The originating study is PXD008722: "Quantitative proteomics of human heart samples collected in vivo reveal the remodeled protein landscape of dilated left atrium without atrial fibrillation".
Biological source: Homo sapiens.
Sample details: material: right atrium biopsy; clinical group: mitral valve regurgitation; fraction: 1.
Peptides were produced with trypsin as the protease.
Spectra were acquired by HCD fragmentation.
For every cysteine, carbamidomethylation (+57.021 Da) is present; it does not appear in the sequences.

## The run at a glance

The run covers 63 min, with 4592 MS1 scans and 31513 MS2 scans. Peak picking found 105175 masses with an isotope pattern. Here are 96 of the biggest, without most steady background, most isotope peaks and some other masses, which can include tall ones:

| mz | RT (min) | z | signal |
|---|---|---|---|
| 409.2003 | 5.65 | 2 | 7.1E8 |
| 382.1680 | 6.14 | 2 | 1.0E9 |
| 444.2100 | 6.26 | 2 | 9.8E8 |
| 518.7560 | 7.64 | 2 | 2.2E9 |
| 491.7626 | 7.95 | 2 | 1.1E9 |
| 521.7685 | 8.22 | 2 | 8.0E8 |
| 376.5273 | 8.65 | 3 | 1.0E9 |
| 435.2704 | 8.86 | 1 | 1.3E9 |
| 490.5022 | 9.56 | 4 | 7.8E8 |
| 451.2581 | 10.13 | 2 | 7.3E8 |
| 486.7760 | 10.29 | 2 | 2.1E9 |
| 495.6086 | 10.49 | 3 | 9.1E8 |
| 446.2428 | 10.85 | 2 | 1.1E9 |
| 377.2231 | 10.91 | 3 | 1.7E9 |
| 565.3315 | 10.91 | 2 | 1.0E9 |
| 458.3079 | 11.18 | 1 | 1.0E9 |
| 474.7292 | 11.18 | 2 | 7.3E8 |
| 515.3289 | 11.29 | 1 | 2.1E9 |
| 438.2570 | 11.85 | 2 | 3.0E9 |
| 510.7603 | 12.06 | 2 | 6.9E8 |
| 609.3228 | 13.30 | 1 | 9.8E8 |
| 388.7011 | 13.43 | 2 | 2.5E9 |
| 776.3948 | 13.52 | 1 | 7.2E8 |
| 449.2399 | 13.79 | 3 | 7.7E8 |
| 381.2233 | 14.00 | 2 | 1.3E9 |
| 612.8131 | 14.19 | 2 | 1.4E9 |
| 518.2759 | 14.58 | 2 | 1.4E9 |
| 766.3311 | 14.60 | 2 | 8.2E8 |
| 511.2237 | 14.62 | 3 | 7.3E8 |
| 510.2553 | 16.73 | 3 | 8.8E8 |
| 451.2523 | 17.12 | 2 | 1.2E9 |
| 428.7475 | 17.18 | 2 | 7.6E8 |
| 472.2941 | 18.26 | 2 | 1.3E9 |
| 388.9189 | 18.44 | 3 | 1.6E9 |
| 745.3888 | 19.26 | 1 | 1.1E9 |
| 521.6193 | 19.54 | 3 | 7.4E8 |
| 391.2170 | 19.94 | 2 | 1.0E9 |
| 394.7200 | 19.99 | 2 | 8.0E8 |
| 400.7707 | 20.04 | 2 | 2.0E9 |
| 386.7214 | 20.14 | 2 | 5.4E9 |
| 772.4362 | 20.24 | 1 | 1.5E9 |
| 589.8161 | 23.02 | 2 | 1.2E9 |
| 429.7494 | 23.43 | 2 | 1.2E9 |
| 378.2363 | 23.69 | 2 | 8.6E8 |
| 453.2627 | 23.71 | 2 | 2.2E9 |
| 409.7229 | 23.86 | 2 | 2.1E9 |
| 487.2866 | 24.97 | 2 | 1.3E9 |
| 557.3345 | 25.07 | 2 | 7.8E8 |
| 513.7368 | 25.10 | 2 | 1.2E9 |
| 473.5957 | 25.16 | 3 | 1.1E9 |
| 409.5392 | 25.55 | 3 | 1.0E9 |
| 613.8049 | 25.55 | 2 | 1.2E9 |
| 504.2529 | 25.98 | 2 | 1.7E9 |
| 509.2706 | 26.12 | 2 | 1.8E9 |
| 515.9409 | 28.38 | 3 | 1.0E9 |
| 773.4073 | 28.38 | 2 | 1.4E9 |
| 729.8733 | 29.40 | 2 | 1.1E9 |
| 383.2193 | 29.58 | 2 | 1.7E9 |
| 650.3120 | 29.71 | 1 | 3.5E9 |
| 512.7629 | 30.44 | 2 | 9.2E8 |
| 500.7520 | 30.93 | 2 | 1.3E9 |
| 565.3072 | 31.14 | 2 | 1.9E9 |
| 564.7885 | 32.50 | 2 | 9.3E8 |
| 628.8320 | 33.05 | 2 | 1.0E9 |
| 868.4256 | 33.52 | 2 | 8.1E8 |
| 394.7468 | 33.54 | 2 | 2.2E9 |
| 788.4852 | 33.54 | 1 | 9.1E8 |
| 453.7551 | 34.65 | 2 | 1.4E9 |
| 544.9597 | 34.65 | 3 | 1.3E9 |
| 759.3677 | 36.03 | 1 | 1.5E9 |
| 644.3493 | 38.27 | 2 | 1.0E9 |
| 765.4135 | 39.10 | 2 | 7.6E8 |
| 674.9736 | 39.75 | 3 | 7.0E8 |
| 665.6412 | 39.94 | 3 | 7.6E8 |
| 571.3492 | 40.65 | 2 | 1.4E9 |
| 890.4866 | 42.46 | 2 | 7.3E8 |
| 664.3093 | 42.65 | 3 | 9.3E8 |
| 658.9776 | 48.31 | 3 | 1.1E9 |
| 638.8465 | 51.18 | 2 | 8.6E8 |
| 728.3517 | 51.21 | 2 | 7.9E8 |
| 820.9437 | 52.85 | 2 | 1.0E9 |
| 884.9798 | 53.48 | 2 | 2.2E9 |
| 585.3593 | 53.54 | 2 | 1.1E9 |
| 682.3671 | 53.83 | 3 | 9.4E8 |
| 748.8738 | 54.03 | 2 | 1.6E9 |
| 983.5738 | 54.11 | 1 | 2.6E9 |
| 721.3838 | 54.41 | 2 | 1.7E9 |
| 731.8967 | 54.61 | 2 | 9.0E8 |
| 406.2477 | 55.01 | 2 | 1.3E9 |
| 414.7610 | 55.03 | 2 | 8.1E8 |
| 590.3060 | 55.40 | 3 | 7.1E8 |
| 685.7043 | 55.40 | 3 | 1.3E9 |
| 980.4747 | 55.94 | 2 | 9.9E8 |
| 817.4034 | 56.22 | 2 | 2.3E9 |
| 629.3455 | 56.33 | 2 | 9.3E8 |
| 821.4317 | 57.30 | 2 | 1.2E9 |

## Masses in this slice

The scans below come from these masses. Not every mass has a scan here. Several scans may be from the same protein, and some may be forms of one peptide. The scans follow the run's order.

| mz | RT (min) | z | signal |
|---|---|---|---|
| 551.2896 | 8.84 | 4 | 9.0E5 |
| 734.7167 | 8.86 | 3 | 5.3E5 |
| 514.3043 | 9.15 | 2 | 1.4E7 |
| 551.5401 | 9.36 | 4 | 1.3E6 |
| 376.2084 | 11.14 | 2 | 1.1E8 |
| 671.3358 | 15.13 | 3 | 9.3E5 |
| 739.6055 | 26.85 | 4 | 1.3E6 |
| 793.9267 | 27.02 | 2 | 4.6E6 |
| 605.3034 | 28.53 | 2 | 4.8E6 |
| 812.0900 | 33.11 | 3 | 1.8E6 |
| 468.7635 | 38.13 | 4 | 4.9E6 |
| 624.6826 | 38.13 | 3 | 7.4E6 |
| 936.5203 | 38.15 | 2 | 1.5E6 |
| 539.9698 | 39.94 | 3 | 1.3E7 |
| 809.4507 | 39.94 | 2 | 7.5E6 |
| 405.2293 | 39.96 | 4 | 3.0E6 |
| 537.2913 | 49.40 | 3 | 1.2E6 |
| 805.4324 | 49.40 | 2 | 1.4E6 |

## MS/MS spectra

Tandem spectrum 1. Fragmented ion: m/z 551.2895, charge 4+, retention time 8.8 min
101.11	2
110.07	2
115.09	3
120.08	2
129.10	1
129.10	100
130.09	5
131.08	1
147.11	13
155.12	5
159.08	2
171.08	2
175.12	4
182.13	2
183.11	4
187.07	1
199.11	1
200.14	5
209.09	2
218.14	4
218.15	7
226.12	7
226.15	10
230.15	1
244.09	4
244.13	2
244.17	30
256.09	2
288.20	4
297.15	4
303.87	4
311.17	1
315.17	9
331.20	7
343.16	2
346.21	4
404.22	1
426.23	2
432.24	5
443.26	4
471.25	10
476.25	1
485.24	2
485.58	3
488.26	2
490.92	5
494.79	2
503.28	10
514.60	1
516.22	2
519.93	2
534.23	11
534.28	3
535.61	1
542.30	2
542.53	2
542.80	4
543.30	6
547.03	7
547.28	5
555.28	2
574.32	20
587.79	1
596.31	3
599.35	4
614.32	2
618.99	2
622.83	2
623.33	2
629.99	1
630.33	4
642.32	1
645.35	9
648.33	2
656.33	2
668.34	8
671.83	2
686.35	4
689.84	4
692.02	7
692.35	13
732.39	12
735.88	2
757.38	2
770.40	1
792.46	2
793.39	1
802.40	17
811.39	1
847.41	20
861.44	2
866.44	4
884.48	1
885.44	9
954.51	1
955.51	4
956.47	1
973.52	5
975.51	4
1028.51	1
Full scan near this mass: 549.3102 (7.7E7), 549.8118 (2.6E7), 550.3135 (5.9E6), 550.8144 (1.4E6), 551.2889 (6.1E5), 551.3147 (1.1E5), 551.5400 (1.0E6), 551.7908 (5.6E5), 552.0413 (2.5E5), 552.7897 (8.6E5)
Peak annotations: y1-H2O = 129.10, y2 = 244.17, y9 = 847.41, y6 = 574.32, y16++ = 802.40, y1 = 147.11, y21+++ isotope = 692.35, y8 = 732.39, y2-H2O = 226.15, b5 = 471.25, y5 = 503.28, y7 = 645.35, b3 = 315.17, y20+++ = 668.34, y3 = 331.20, p-NH3++++ = 547.03, y21+++ = 692.02, internal PQ = 226.12, p-NH3++++ isotope = 547.28, y4 = 432.24, b14+++ = 490.92, b2 = 200.14, y1-NH3 = 130.09, y10 = 975.51, internal ADG = 244.09, b3-H2O = 297.15, b2-NH3 = 183.11, b6 = 599.35, y14++ = 689.84, a5 = 443.26, y17++ = 866.44, internal SA = 159.08, internal ADGV = 343.16, b12++ = 614.32, b11-NH3++ = 555.28, internal KN[Deamidated] = 244.13, y10++ = 488.26, b14++ = 735.88, a1 = 101.11, b2-H2O = 182.13, b15+++ = 519.93, y16-H2O++ = 793.39, b8-NH3++ = 404.22, internal SA-CO = 131.08, internal AD = 187.07, b21++ = 1028.51, internal TK = 230.15, y19+++ = 629.99
Proposed sequence: KADGVKPQTNSTKN[Deamidated]SAAATSPK
Reliability: near certain, 99%
Source protein: Calcium/calmodulin-dependent protein kinase type II subunit beta (CAMK2B, Q13554)

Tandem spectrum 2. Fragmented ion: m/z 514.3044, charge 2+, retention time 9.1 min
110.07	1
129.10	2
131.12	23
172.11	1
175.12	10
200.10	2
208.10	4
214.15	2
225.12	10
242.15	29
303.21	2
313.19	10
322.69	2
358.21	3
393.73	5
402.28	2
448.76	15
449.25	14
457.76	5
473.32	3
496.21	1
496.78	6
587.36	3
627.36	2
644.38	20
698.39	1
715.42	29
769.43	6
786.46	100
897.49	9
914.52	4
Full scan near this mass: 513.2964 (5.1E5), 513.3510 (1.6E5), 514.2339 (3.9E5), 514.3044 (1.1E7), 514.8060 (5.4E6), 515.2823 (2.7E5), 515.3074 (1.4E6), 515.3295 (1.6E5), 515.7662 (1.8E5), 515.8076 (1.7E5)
Peak annotations: y8 = 786.46, b2 = 242.15, y7 = 715.42, y6 = 644.38, y9-NH3++ = 449.25, b2-NH3 = 225.12, y1 = 175.12, b3 = 313.19, y9-NH3 = 897.49, y8-NH3 = 769.43, y8++ = 393.73, y9++ = 457.76, y9 = 914.52, y5 = 587.36, y4 = 473.32, y7++ = 358.21, a2 = 214.15, y2 = 303.21, internal QA = 200.10, y3 = 402.28, y6-NH3 = 627.36, y6++ = 322.69, internal QA-CO = 172.11, y7-NH3 = 698.39
Proposed sequence: LQAAGNAVKR
Reliability: near certain, 99%
Source protein: Talin-1 (TLN1, Q9Y490) (or a close relative)

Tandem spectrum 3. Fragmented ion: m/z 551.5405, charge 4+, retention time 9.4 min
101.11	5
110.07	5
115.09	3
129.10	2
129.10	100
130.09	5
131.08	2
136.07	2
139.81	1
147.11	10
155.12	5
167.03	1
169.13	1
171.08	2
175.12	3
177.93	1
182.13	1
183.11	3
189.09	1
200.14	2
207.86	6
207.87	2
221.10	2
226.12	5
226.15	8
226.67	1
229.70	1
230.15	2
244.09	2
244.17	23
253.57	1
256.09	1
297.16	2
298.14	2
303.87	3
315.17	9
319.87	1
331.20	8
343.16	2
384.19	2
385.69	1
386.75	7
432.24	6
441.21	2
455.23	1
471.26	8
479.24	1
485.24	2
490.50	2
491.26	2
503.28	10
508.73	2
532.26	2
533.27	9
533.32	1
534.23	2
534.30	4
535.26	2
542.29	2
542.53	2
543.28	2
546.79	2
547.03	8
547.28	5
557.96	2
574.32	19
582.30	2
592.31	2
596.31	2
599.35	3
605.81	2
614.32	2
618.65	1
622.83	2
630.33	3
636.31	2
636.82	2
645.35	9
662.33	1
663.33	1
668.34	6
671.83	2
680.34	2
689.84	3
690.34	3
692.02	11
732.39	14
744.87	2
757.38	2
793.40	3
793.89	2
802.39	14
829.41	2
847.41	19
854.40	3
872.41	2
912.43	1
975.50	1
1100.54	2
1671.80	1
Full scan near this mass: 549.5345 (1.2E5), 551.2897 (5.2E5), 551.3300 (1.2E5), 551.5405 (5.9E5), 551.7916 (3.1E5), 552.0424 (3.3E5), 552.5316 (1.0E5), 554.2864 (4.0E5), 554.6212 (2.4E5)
Peak annotations: y1-H2O = 129.10, y2 = 244.17, y6 = 574.32, y9 = 847.41, y8 = 732.39, y16++ = 802.39, y21+++ = 692.02, y5 = 503.28, y1 = 147.11, b3 = 315.17, y7 = 645.35, y3 = 331.20, p-NH3++++ = 547.03, y2-H2O = 226.15, b5 = 471.26, y20+++ = 668.34, y4 = 432.24, internal PQ = 226.12, p-NH3++++ isotope = 547.28, a1 = 101.11, y1-NH3 = 130.09, b2-NH3 = 183.11, b6 = 599.35, y14++ isotope = 690.34, y14++ = 689.84, y16-H2O++ = 793.40, b12++ = 614.32, b2 = 200.14, internal TK = 230.15, internal ADGV = 343.16, y9-H2O = 829.41, internal ADG = 244.09, y16+++ = 535.26, y16-NH3++ = 793.89, b3-NH3 = 298.14, internal PQTN = 441.21, p-H2O++++ = 546.79, b3-H2O = 297.16, y15-H2O++ = 744.87, y12++ = 582.30, internal ST-H2O = 171.08, internal ST = 189.09, b2-H2O = 182.13
Proposed sequence: KADGVKPQTNSTKN[Deamidated]SAAATSPK selected as M+1
Reliability: very likely, 90%
Source protein: Calcium/calmodulin-dependent protein kinase type II subunit beta (CAMK2B, Q13554)

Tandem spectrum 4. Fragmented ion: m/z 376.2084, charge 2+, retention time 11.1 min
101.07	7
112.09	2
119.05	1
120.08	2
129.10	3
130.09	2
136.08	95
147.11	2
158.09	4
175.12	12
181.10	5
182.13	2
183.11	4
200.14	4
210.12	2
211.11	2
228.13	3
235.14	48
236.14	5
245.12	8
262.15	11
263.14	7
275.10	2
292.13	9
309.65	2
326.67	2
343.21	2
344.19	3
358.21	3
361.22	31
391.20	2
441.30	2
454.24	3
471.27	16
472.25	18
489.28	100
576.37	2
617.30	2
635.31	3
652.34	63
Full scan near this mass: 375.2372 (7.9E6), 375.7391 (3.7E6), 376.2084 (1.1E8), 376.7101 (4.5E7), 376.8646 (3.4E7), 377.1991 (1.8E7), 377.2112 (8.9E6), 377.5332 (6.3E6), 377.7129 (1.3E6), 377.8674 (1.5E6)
Peak annotations: y5 = 489.28, imm. Y = 136.08, y6 = 652.34, a2 = 235.14, y5-NH3 = 472.25, y5-H2O = 471.27, y1 = 175.12, b2 = 263.14, y5-H2O++ = 236.14, y1-NH3 = 158.09, b3-H2O = 344.19, y6-NH3 = 635.31, y6++ = 326.67, imm. R-NH3 = 112.09
Proposed sequence: VYVTGGR
Reliability: toss-up, 60%
Competing matches: another sequence or form (toss-up, 40%)
Source protein: Kelch-like protein 25 (KLHL25, Q9H0H3), if the peptide is right

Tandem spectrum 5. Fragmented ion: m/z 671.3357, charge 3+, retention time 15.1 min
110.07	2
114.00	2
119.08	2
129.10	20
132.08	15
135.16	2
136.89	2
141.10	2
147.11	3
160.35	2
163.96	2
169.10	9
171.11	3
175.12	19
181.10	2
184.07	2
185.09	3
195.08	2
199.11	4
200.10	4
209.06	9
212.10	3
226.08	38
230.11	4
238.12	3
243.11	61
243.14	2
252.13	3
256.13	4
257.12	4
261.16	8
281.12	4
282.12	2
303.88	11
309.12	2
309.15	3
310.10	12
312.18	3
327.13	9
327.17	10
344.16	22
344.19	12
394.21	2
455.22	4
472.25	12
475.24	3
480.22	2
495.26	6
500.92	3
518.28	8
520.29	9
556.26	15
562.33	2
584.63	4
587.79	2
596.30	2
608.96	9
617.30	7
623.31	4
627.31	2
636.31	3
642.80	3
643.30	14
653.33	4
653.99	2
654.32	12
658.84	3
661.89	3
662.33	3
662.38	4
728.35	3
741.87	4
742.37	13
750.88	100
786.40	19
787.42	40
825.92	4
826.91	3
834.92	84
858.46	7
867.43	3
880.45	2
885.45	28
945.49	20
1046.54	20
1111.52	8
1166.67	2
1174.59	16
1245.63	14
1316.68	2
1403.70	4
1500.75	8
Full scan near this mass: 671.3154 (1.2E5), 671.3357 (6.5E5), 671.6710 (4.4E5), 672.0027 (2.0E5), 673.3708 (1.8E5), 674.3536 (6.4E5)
Peak annotations: y14++ = 750.88, y16++ = 834.92, b2 = 243.11, y6 = 787.42, b2-NH3 = 226.08, y17++ = 885.45, b3 = 344.16, y8 = 945.49, y9 = 1046.54, y15++ = 786.40, y1 = 175.12, y10 = 1174.59, y11 = 1245.63, y14-NH3++ = 742.37, internal QTP = 327.17, internal PA = 169.10, b3-NH3 = 327.13, y14 = 1500.75, y7 = 858.46, internal PAPSAA = 495.26, y14-H2O++ = 741.87, internal TP = 199.11, y11++ = 623.31, internal APS = 256.13, internal QT = 230.11, internal AQ = 200.10, internal PSAAQ = 455.22, y16-H2O++ = 825.92, y13 = 1403.70, internal QTP-H2O = 309.15, internal APS-H2O = 238.12, y3 = 475.24, y2 = 312.18, y12++ = 658.84, internal QT-H2O = 212.10, internal PS = 185.09, internal TP-CO = 171.11, y12 = 1316.68, imm. H = 110.07, internal PA-CO = 141.10, y10++ = 587.79, y6++ = 394.21, internal TP-H2O = 181.10
Proposed sequence: NQTPAPSAAQTSAPSKYHR
Reliability: near certain, 99%
Source protein: Disco-interacting protein 2 homolog B (DIP2B, Q9P265)

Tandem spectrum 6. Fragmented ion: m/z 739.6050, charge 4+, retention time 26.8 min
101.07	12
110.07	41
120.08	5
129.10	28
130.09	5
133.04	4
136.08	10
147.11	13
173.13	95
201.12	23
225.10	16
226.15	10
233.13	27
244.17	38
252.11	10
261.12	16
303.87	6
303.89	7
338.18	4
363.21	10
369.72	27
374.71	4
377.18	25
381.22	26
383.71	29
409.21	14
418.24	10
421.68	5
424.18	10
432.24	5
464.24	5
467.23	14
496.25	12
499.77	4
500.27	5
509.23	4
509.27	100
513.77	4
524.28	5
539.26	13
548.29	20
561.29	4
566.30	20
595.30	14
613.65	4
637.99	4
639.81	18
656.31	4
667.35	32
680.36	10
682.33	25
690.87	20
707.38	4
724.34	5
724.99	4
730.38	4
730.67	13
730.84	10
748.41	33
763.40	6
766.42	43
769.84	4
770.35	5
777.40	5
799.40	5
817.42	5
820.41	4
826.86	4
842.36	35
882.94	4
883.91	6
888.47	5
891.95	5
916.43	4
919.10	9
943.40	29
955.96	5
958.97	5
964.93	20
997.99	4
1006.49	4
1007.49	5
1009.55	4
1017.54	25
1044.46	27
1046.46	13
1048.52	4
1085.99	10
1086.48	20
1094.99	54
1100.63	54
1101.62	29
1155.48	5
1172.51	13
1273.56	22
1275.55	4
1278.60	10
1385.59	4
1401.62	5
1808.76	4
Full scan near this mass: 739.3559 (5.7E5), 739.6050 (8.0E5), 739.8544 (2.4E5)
Peak annotations: a2 = 173.13, y17++ = 1094.99, b7 = 766.42, imm. H = 110.07, y2 = 244.17, y6 = 842.36, b7-H2O = 748.41, b6 = 667.35, b7++ = 383.71, y7 = 943.40, y1-H2O = 129.10, y8 = 1044.46, y3 = 381.22, y5 = 682.33, b2 = 201.12, y10 = 1273.56, y17-NH3++ = 1086.48, y15++ = 964.93, b5-H2O++ = 261.12, internal SH = 225.10, internal SHNK = 467.23, b10++ = 595.30, y1 = 147.11, y16++ = 1046.46, y9 = 1172.51, b5 = 539.26, imm. Q = 101.07, y4 = 496.25, internal PYY = 424.18, internal HN = 252.11, y2-H2O = 226.15, y17-H2O++ = 1085.99, y3-H2O = 363.21, imm. Y = 136.08, b21-H2O++ = 1278.60, y1-NH3 = 130.09, b13++ = 777.40, y11 = 1401.62, y9-NH3 = 1155.48, y6++ = 421.68, y12++ isotope = 770.35, b8++ = 432.24, b15++ = 891.95, b18-NH3++ = 1048.52, imm. C(cam) = 133.04, internal ISH = 338.18, b9++ = 513.77, b15-H2O++ = 882.94, b7-H2O++ = 374.71, y13++ = 826.86, b17-NH3++ = 997.99, y12++ = 769.84, b14+++ = 561.29, b17++ = 1006.49
Proposed sequence: SISHNKVPYYINHQTQTTCWDHPK selected as M+1
Reliability: near certain, 99%
Source protein: Utrophin (UTRN, P46939)

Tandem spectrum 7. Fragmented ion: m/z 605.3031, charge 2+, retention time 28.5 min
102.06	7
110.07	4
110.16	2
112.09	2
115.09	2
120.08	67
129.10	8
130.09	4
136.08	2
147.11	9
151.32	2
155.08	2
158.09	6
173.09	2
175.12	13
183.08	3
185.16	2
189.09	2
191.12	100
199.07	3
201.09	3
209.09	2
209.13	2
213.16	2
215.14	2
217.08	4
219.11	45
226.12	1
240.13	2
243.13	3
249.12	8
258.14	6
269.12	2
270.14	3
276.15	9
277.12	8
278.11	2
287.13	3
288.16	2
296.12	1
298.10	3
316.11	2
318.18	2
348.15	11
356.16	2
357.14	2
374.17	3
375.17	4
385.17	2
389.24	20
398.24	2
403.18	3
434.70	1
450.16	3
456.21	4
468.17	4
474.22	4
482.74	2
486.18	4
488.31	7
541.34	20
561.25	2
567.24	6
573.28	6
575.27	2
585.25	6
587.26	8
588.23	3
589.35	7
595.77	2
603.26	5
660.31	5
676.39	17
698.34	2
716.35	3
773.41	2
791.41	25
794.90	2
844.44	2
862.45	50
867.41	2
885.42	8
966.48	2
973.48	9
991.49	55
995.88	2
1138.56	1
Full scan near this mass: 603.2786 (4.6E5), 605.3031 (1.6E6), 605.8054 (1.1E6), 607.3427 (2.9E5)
Peak annotations: a2 = 191.12, imm. F = 120.08, y9 = 991.49, y8 = 862.45, b2 = 219.11, y7 = 791.41, y3 = 389.24, y6 = 676.39, b3 = 348.15, y1 = 147.11, y2 = 276.15, y9-H2O = 973.48, internal FE = 277.12, y1-H2O = 129.10, internal FE-CO = 249.12, imm. E = 102.06, y4 = 488.31, y5 = 589.35, y2-H2O = 258.14, y1-NH3 = 130.09, internal EAD-H2O = 298.10, internal IE = 243.13, internal DSTV = 403.18, internal STV-H2O = 270.14, internal EA-H2O = 183.08, internal EA = 201.09, internal EA-CO = 173.09, internal IE-CO = 215.14, internal EAD = 316.11, internal VI-CO = 185.16, y7-H2O = 773.41, y8-H2O = 844.44, internal ST = 189.09, internal VI = 213.16, internal STV = 288.16, y10 = 1138.56
Proposed sequence: AFEADSTVIEK
Reliability: near certain, 99%
Source protein: Utrophin (UTRN, P46939)

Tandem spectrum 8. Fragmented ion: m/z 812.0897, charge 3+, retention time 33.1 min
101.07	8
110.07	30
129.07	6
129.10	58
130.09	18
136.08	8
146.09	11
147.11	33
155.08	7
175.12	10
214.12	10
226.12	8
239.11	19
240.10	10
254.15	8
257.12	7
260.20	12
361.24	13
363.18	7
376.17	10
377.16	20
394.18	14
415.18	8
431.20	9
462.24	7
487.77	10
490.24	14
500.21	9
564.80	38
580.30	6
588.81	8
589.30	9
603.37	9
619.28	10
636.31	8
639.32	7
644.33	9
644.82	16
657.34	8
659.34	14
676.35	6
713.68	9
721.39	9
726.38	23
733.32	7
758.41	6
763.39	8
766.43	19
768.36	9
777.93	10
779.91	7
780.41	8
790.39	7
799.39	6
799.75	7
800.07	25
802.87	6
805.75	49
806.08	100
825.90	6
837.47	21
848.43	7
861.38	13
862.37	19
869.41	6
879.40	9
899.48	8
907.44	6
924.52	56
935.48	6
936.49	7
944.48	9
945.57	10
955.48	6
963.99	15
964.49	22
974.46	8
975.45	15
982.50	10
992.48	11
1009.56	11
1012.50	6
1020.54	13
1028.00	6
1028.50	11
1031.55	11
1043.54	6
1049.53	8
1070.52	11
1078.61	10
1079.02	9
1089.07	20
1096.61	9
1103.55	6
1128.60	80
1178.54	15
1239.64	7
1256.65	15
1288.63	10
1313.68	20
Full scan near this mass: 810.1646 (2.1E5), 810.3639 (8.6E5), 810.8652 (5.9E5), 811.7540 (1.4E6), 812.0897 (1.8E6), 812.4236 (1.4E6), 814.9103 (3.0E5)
Peak annotations: p-NH3+++ = 806.08, y10 = 1128.60, y1-H2O = 129.10, p-H2O+++ = 805.75, y10++ = 564.80, y1 = 147.11, imm. H = 110.07, y19+++ = 726.38, y17++ isotope = 964.49, y7 = 837.47, b3-NH3 = 377.16, y19++ = 1089.07, y12 = 1313.68, b7-NH3 = 862.37, b2-H2O = 239.11, y6 = 766.43, y1-NH3 = 130.09, b11-NH3++ = 644.82, b8-NH3 = 975.45, y11 = 1256.65, y17++ = 963.99, b3 = 394.18, b4-NH3 = 490.24, y18++ = 1020.54, y3 = 361.24, b7-H2O = 861.38, y2 = 260.20, b8 = 992.48, b18-NH3++ = 1028.50, y9 = 1031.55, b11-NH3 = 1288.63, b5-NH3 = 619.28, y14++ = 777.93, b2-NH3 = 240.10, b3-H2O = 376.17, y8++ = 487.77, b19-NH3++ = 1079.02, b11-H2O++ = 644.33, b10++ = 589.30, y13++ = 721.39, b7-H2O++ = 431.20, b7 = 879.40, y5 = 603.37, b8-H2O = 974.46, b5 = 636.31, a1 = 101.07, internal QP = 226.12, y16++ = 899.48, imm. Y = 136.08, y12++ = 657.34, y11-NH3 = 1239.64, b6-NH3 = 733.32, b2 = 257.12, internal PG = 155.08, internal PGHA = 363.18, internal PGHAYL = 639.32, b14-NH3++ = 790.39, b15-NH3++ = 825.90, b16-NH3++ = 907.44, b18-H2O++ = 1028.00, b10-H2O++ = 580.30, b9-NH3 = 1103.55, y17-NH3++ = 955.48
Proposed sequence: QQHLENELKGQPGHAYLETLK selected as M+1
Reliability: near certain, 99%
Source protein: Utrophin (UTRN, P46939)

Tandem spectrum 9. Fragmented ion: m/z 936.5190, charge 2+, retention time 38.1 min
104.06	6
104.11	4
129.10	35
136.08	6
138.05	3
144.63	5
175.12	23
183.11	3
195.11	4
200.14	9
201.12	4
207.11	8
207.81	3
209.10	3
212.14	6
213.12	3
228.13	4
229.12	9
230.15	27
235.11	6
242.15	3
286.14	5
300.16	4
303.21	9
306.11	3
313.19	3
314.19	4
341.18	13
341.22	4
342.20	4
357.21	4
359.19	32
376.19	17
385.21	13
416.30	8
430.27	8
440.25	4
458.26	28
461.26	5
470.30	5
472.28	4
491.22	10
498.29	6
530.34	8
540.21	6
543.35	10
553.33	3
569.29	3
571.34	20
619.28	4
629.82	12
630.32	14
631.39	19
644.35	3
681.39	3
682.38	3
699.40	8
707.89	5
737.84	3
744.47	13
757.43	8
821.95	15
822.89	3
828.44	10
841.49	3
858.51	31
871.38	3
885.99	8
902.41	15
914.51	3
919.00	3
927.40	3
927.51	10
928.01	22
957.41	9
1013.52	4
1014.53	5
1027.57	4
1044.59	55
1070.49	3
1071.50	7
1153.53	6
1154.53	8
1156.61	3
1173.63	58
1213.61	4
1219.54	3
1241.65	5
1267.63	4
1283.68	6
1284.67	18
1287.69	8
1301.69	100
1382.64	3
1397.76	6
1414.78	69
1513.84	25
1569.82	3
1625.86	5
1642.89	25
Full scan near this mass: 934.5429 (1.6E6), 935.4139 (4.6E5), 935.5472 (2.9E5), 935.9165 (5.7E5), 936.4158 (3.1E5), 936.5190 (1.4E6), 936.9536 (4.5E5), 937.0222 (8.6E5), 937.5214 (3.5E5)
Peak annotations: y10 = 1301.69, y11 = 1414.78, y9 = 1173.63, y8 = 1044.59, b3 = 359.19, y7 = 858.51, b4 = 458.26, b2 = 230.15, y12 = 1513.84, y13 = 1642.89, y1 = 175.12, p-NH3++ = 928.01, b5 = 571.34, y5 = 631.39, y10-NH3 = 1284.67, y13++ = 821.95, y6 = 744.47, b3-H2O = 341.18, p-H2O++ = 927.51, a5 = 543.35, b7 = 828.44, y2 = 303.21, internal NL-CO = 200.14, internal EV = 229.12, b6 = 699.40, y4 = 530.34, y14++ = 885.99, y12++ = 757.43, a4 = 430.27, y3 = 416.30, y10-H2O = 1283.68, y11-NH3 = 1397.76, b2-H2O = 212.14, b10 = 1241.65, y11++ = 707.89, y13-NH3 = 1625.86, b8 = 1014.53, internal KEVI = 470.30, internal NL = 228.13, internal EV-CO = 201.12, internal VIQ = 341.22, internal EVI = 342.20, y8-NH3 = 1027.57, b4-H2O = 440.25, internal KEV = 357.21, b5-H2O = 553.33, internal IQ = 242.15, y7-NH3 = 841.49, y9-NH3 = 1156.61, b6-NH3 = 682.38, b6-H2O = 681.39, b2-NH3 = 213.12, b13 = 1569.82
Proposed sequence: TKEVIQEWNLTNIKR
Reliability: near certain, 99%
Source protein: Talin-1 (TLN1, Q9Y490)

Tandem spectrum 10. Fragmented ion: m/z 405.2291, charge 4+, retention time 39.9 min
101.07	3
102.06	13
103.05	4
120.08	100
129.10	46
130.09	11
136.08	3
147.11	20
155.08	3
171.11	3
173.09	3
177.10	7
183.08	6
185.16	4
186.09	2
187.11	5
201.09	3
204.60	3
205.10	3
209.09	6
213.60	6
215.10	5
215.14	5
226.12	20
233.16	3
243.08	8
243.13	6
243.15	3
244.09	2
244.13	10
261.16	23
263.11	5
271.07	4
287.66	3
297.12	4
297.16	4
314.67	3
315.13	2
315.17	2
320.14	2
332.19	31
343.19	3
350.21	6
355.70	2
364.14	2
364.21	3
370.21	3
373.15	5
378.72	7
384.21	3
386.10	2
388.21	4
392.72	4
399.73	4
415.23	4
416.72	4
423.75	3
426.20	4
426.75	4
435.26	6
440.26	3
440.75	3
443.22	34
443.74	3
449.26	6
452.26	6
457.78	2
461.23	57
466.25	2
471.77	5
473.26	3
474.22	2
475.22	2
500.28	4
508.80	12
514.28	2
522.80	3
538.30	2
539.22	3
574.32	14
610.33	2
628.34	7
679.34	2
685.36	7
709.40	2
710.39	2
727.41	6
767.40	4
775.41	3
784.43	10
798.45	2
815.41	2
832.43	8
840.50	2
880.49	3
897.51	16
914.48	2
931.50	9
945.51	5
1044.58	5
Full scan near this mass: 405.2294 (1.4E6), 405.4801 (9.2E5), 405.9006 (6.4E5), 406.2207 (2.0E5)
Peak annotations: imm. F = 120.08, y4 = 461.23, b2++ = 129.10, y4-H2O = 443.22, y3 = 332.19, y2 = 261.16, y1 = 147.11, b8 = 897.51, y5 = 574.32, imm. E = 102.06, y1-NH3 = 130.09, y2-NH3 = 244.13, internal GF-CO = 177.10, b5 = 628.34, internal LE = 243.13, b8++ = 449.26, internal EA-H2O = 183.08, b6 = 727.41, internal DV = 215.10, internal DV-CO = 187.11, internal LE-CO = 215.14, b9 = 1044.58, internal EAN-H2O = 297.12, y5++ = 287.66, internal GF = 205.10, b6++ = 364.21, b9++ = 522.80, imm. Q = 101.07, internal EA = 201.09, internal LG = 171.11, b8-NH3++ = 440.75, b5++ = 314.67, internal EA-CO = 173.09, b8-NH3 = 880.49, y2-H2O = 243.15, b8-H2O++ = 440.26, b6-H2O = 709.40, internal AN = 186.09, y3-NH3 = 315.17, internal EAN = 315.13, b7 = 840.50, b6-NH3++ = 355.70, b5-H2O = 610.33, b9-NH3++ = 514.28, internal QD = 244.09
Proposed sequence: KKQQDVLGFLEANK
Reliability: near certain, 99%
Source protein: Adapter SH3BGRL (SH3BGRL, O75368)

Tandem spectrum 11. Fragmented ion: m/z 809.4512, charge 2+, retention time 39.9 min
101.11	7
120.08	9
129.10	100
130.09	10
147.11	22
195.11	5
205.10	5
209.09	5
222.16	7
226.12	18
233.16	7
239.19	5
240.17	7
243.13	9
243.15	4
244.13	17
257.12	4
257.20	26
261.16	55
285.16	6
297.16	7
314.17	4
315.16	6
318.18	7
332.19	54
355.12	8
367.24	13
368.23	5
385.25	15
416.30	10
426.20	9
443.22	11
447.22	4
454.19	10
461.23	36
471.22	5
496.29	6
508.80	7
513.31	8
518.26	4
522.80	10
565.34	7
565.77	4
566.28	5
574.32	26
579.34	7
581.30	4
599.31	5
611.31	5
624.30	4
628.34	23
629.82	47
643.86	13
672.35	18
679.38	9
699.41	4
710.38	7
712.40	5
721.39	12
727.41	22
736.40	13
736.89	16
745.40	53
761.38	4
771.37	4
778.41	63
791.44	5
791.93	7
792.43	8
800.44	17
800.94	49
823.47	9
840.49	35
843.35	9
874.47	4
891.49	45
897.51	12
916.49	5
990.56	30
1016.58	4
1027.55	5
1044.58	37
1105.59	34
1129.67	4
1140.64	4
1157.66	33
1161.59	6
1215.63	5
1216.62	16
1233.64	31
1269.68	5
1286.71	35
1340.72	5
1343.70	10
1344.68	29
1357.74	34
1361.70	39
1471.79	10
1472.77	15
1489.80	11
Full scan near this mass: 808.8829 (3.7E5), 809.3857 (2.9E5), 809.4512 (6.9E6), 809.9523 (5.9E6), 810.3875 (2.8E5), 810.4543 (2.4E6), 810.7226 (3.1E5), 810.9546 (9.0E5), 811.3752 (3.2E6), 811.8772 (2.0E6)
Same neutral mass as scan 10, at another charge and at about the same time. The peaks in common include that scan's b8, b9, b9++, y1, y2, y3, y4 and y5.
Peak annotations: y1-H2O = 129.10, y7 = 778.41, y2 = 261.16, y3 = 332.19, y13++ = 745.40, p-NH3++ = 800.94, y8 = 891.49, y12 = 1361.70, b9 = 1044.58, y4 = 461.23, b11 = 1286.71, b7 = 840.49, b12 = 1357.74, y10 = 1105.59, b10 = 1157.66, y11 = 1233.64, y9 = 990.56, y12-NH3 = 1344.68, y5 = 574.32, b2 = 257.20, b5 = 628.34, b6 = 727.41, y1 = 147.11, y12-H2O++ = 672.35, y2-NH3 = 244.13, p-H2O++ = 800.44, y13-NH3++ = 736.89, y11-NH3 = 1216.62, b3 = 385.25, y13-NH3 = 1472.77, b3-H2O = 367.24, b11++ = 643.86, b13++ = 736.40, b8 = 897.51, y6 = 721.39, y13 = 1489.80, y4-H2O = 443.22, y1-NH3 = 130.09, b13 = 1471.79, b9++ = 522.80, y12-H2O = 1343.70, b12++ = 679.38, imm. F = 120.08, internal LE = 243.13, b7-NH3 = 823.47, b4 = 513.31, a1 = 101.11, internal LGF = 318.18, b6-NH3 = 710.38, b10++ = 579.34, b2-NH3 = 240.17, y3-NH3 = 315.16, b4-NH3 = 496.29, b9-NH3 = 1027.55, b5-NH3 = 611.31, b11-NH3 = 1269.68, b3-NH3 = 368.23, b12-NH3 = 1340.72, b2-H2O = 239.19, y11-H2O = 1215.63, internal GF = 205.10, internal QQDV = 471.22, b10-NH3 = 1140.64, a10 = 1129.67, internal QQ = 257.12, y2-H2O = 243.15, a6 = 699.41, internal GFLE = 447.22, y7-NH3 = 761.38, internal LEA = 314.17, y8-NH3 = 874.47, a9 = 1016.58
Proposed sequence: KKQQDVLGFLEANK
Reliability: near certain, 99%
Source protein: Adapter SH3BGRL (SH3BGRL, O75368)

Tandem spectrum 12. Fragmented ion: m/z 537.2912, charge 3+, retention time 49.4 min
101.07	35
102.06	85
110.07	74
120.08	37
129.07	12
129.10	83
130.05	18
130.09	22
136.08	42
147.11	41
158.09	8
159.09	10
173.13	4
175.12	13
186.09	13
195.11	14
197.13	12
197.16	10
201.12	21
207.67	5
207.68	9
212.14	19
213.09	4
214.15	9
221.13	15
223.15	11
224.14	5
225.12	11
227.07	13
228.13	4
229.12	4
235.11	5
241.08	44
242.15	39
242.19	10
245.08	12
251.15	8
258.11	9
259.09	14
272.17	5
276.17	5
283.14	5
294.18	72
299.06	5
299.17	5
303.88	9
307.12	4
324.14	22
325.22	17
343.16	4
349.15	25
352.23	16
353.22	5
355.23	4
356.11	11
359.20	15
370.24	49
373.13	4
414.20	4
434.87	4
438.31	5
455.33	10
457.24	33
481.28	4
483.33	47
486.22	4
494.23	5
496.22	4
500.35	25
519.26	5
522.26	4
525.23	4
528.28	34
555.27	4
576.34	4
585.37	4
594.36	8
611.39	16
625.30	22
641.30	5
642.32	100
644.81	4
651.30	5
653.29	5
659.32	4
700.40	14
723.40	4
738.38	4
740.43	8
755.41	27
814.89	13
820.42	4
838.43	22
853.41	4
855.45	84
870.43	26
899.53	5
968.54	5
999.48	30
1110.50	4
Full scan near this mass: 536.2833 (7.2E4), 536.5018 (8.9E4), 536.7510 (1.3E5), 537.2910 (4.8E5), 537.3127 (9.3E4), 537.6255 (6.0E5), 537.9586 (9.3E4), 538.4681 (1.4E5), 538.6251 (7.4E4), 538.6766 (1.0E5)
Peak annotations: y5 = 642.32, imm. E = 102.06, b7 = 855.45, y1-H2O = 129.10, y2 = 294.18, b3 = 370.24, b4 = 483.33, imm. Y = 136.08, y1 = 147.11, internal IQ = 242.15, imm. F = 120.08, imm. Q = 101.07, y4 = 528.28, y3 = 457.24, y8 = 999.48, y6 = 755.41, y7 = 870.43, internal NAY = 349.15, y5-NH3 = 625.30, b7-NH3 = 838.43, y1-NH3 = 130.09, internal DI-CO = 201.12, b3-H2O = 352.23, b5 = 611.39, internal ED-H2O = 227.07, internal NA = 186.09, internal ED = 245.08, b2 = 242.19, a4 = 455.33, internal QE = 258.11, internal IQ-CO = 214.15, internal NA-CO = 158.09, b5-NH3 = 594.36, b6 = 740.43, b8 = 968.54, b3-NH3 = 353.22, y2-H2O = 276.17, internal INA = 299.17, internal AY = 235.11, internal IN = 228.13, internal LQED = 486.22, y9-H2O++ = 555.27, internal NAYF = 496.22, internal DIN = 343.16, y7-NH3 = 853.41, internal QED = 373.13, internal DINA = 414.20, internal DI = 229.12, internal IQL = 355.23, y6-NH3 = 738.38, b6-NH3 = 723.40
Proposed sequence: KIQLQEDINAYFK
Reliability: near certain, 99%
Source protein: Utrophin (UTRN, P46939)

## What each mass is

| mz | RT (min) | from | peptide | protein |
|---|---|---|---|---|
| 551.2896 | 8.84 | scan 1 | KADGVKPQTNSTKN[Deamidated]SAAATSPK | CAMK2B |
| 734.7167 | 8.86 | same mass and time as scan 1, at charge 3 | KADGVKPQTNSTKN[Deamidated]SAAATSPK | CAMK2B |
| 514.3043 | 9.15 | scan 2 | LQAAGNAVKR | TLN1 (or a close relative) |
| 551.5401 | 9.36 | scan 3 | KADGVKPQTNSTKN[Deamidated]SAAATSPK selected as M+1 | CAMK2B |
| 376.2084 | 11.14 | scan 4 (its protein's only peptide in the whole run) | VYVTGGR (uncertain) | KLHL25, if the peptide is right (rests on one peptide) |
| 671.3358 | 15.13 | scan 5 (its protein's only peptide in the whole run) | NQTPAPSAAQTSAPSKYHR | DIP2B (rests on one peptide) |
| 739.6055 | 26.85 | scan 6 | SISHNKVPYYINHQTQTTCWDHPK selected as M+1 | UTRN |
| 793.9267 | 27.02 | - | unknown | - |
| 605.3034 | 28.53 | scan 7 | AFEADSTVIEK | UTRN |
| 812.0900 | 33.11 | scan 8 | QQHLENELKGQPGHAYLETLK selected as M+1 | UTRN |
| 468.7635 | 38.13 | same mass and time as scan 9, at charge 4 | TKEVIQEWNLTNIKR | TLN1 |
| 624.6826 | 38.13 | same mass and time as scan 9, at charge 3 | TKEVIQEWNLTNIKR | TLN1 |
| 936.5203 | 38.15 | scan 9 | TKEVIQEWNLTNIKR | TLN1 |
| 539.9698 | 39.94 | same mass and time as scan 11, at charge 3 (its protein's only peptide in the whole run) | KKQQDVLGFLEANK | SH3BGRL (rests on one peptide) |
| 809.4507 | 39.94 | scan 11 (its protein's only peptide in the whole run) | KKQQDVLGFLEANK | SH3BGRL (rests on one peptide) |
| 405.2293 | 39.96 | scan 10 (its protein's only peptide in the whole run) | KKQQDVLGFLEANK | SH3BGRL (rests on one peptide) |
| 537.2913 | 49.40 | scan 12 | KIQLQEDINAYFK | UTRN |
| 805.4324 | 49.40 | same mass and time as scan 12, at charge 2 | KIQLQEDINAYFK | UTRN |

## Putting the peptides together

- Scans 2 and 9: 2 peptides of Talin-1 (TLN1, Q9Y490). These scans cover residues 344-358 and 2456-2465 of its 2541 residues. 1 of the peptides could also come from a close relative.
- Scans 6, 7, 8 and 12: 4 peptides of Utrophin (UTRN, P46939). These scans cover residues 793-805, 897-917, 1020-1030 and 2821-2844 of its 3433 residues.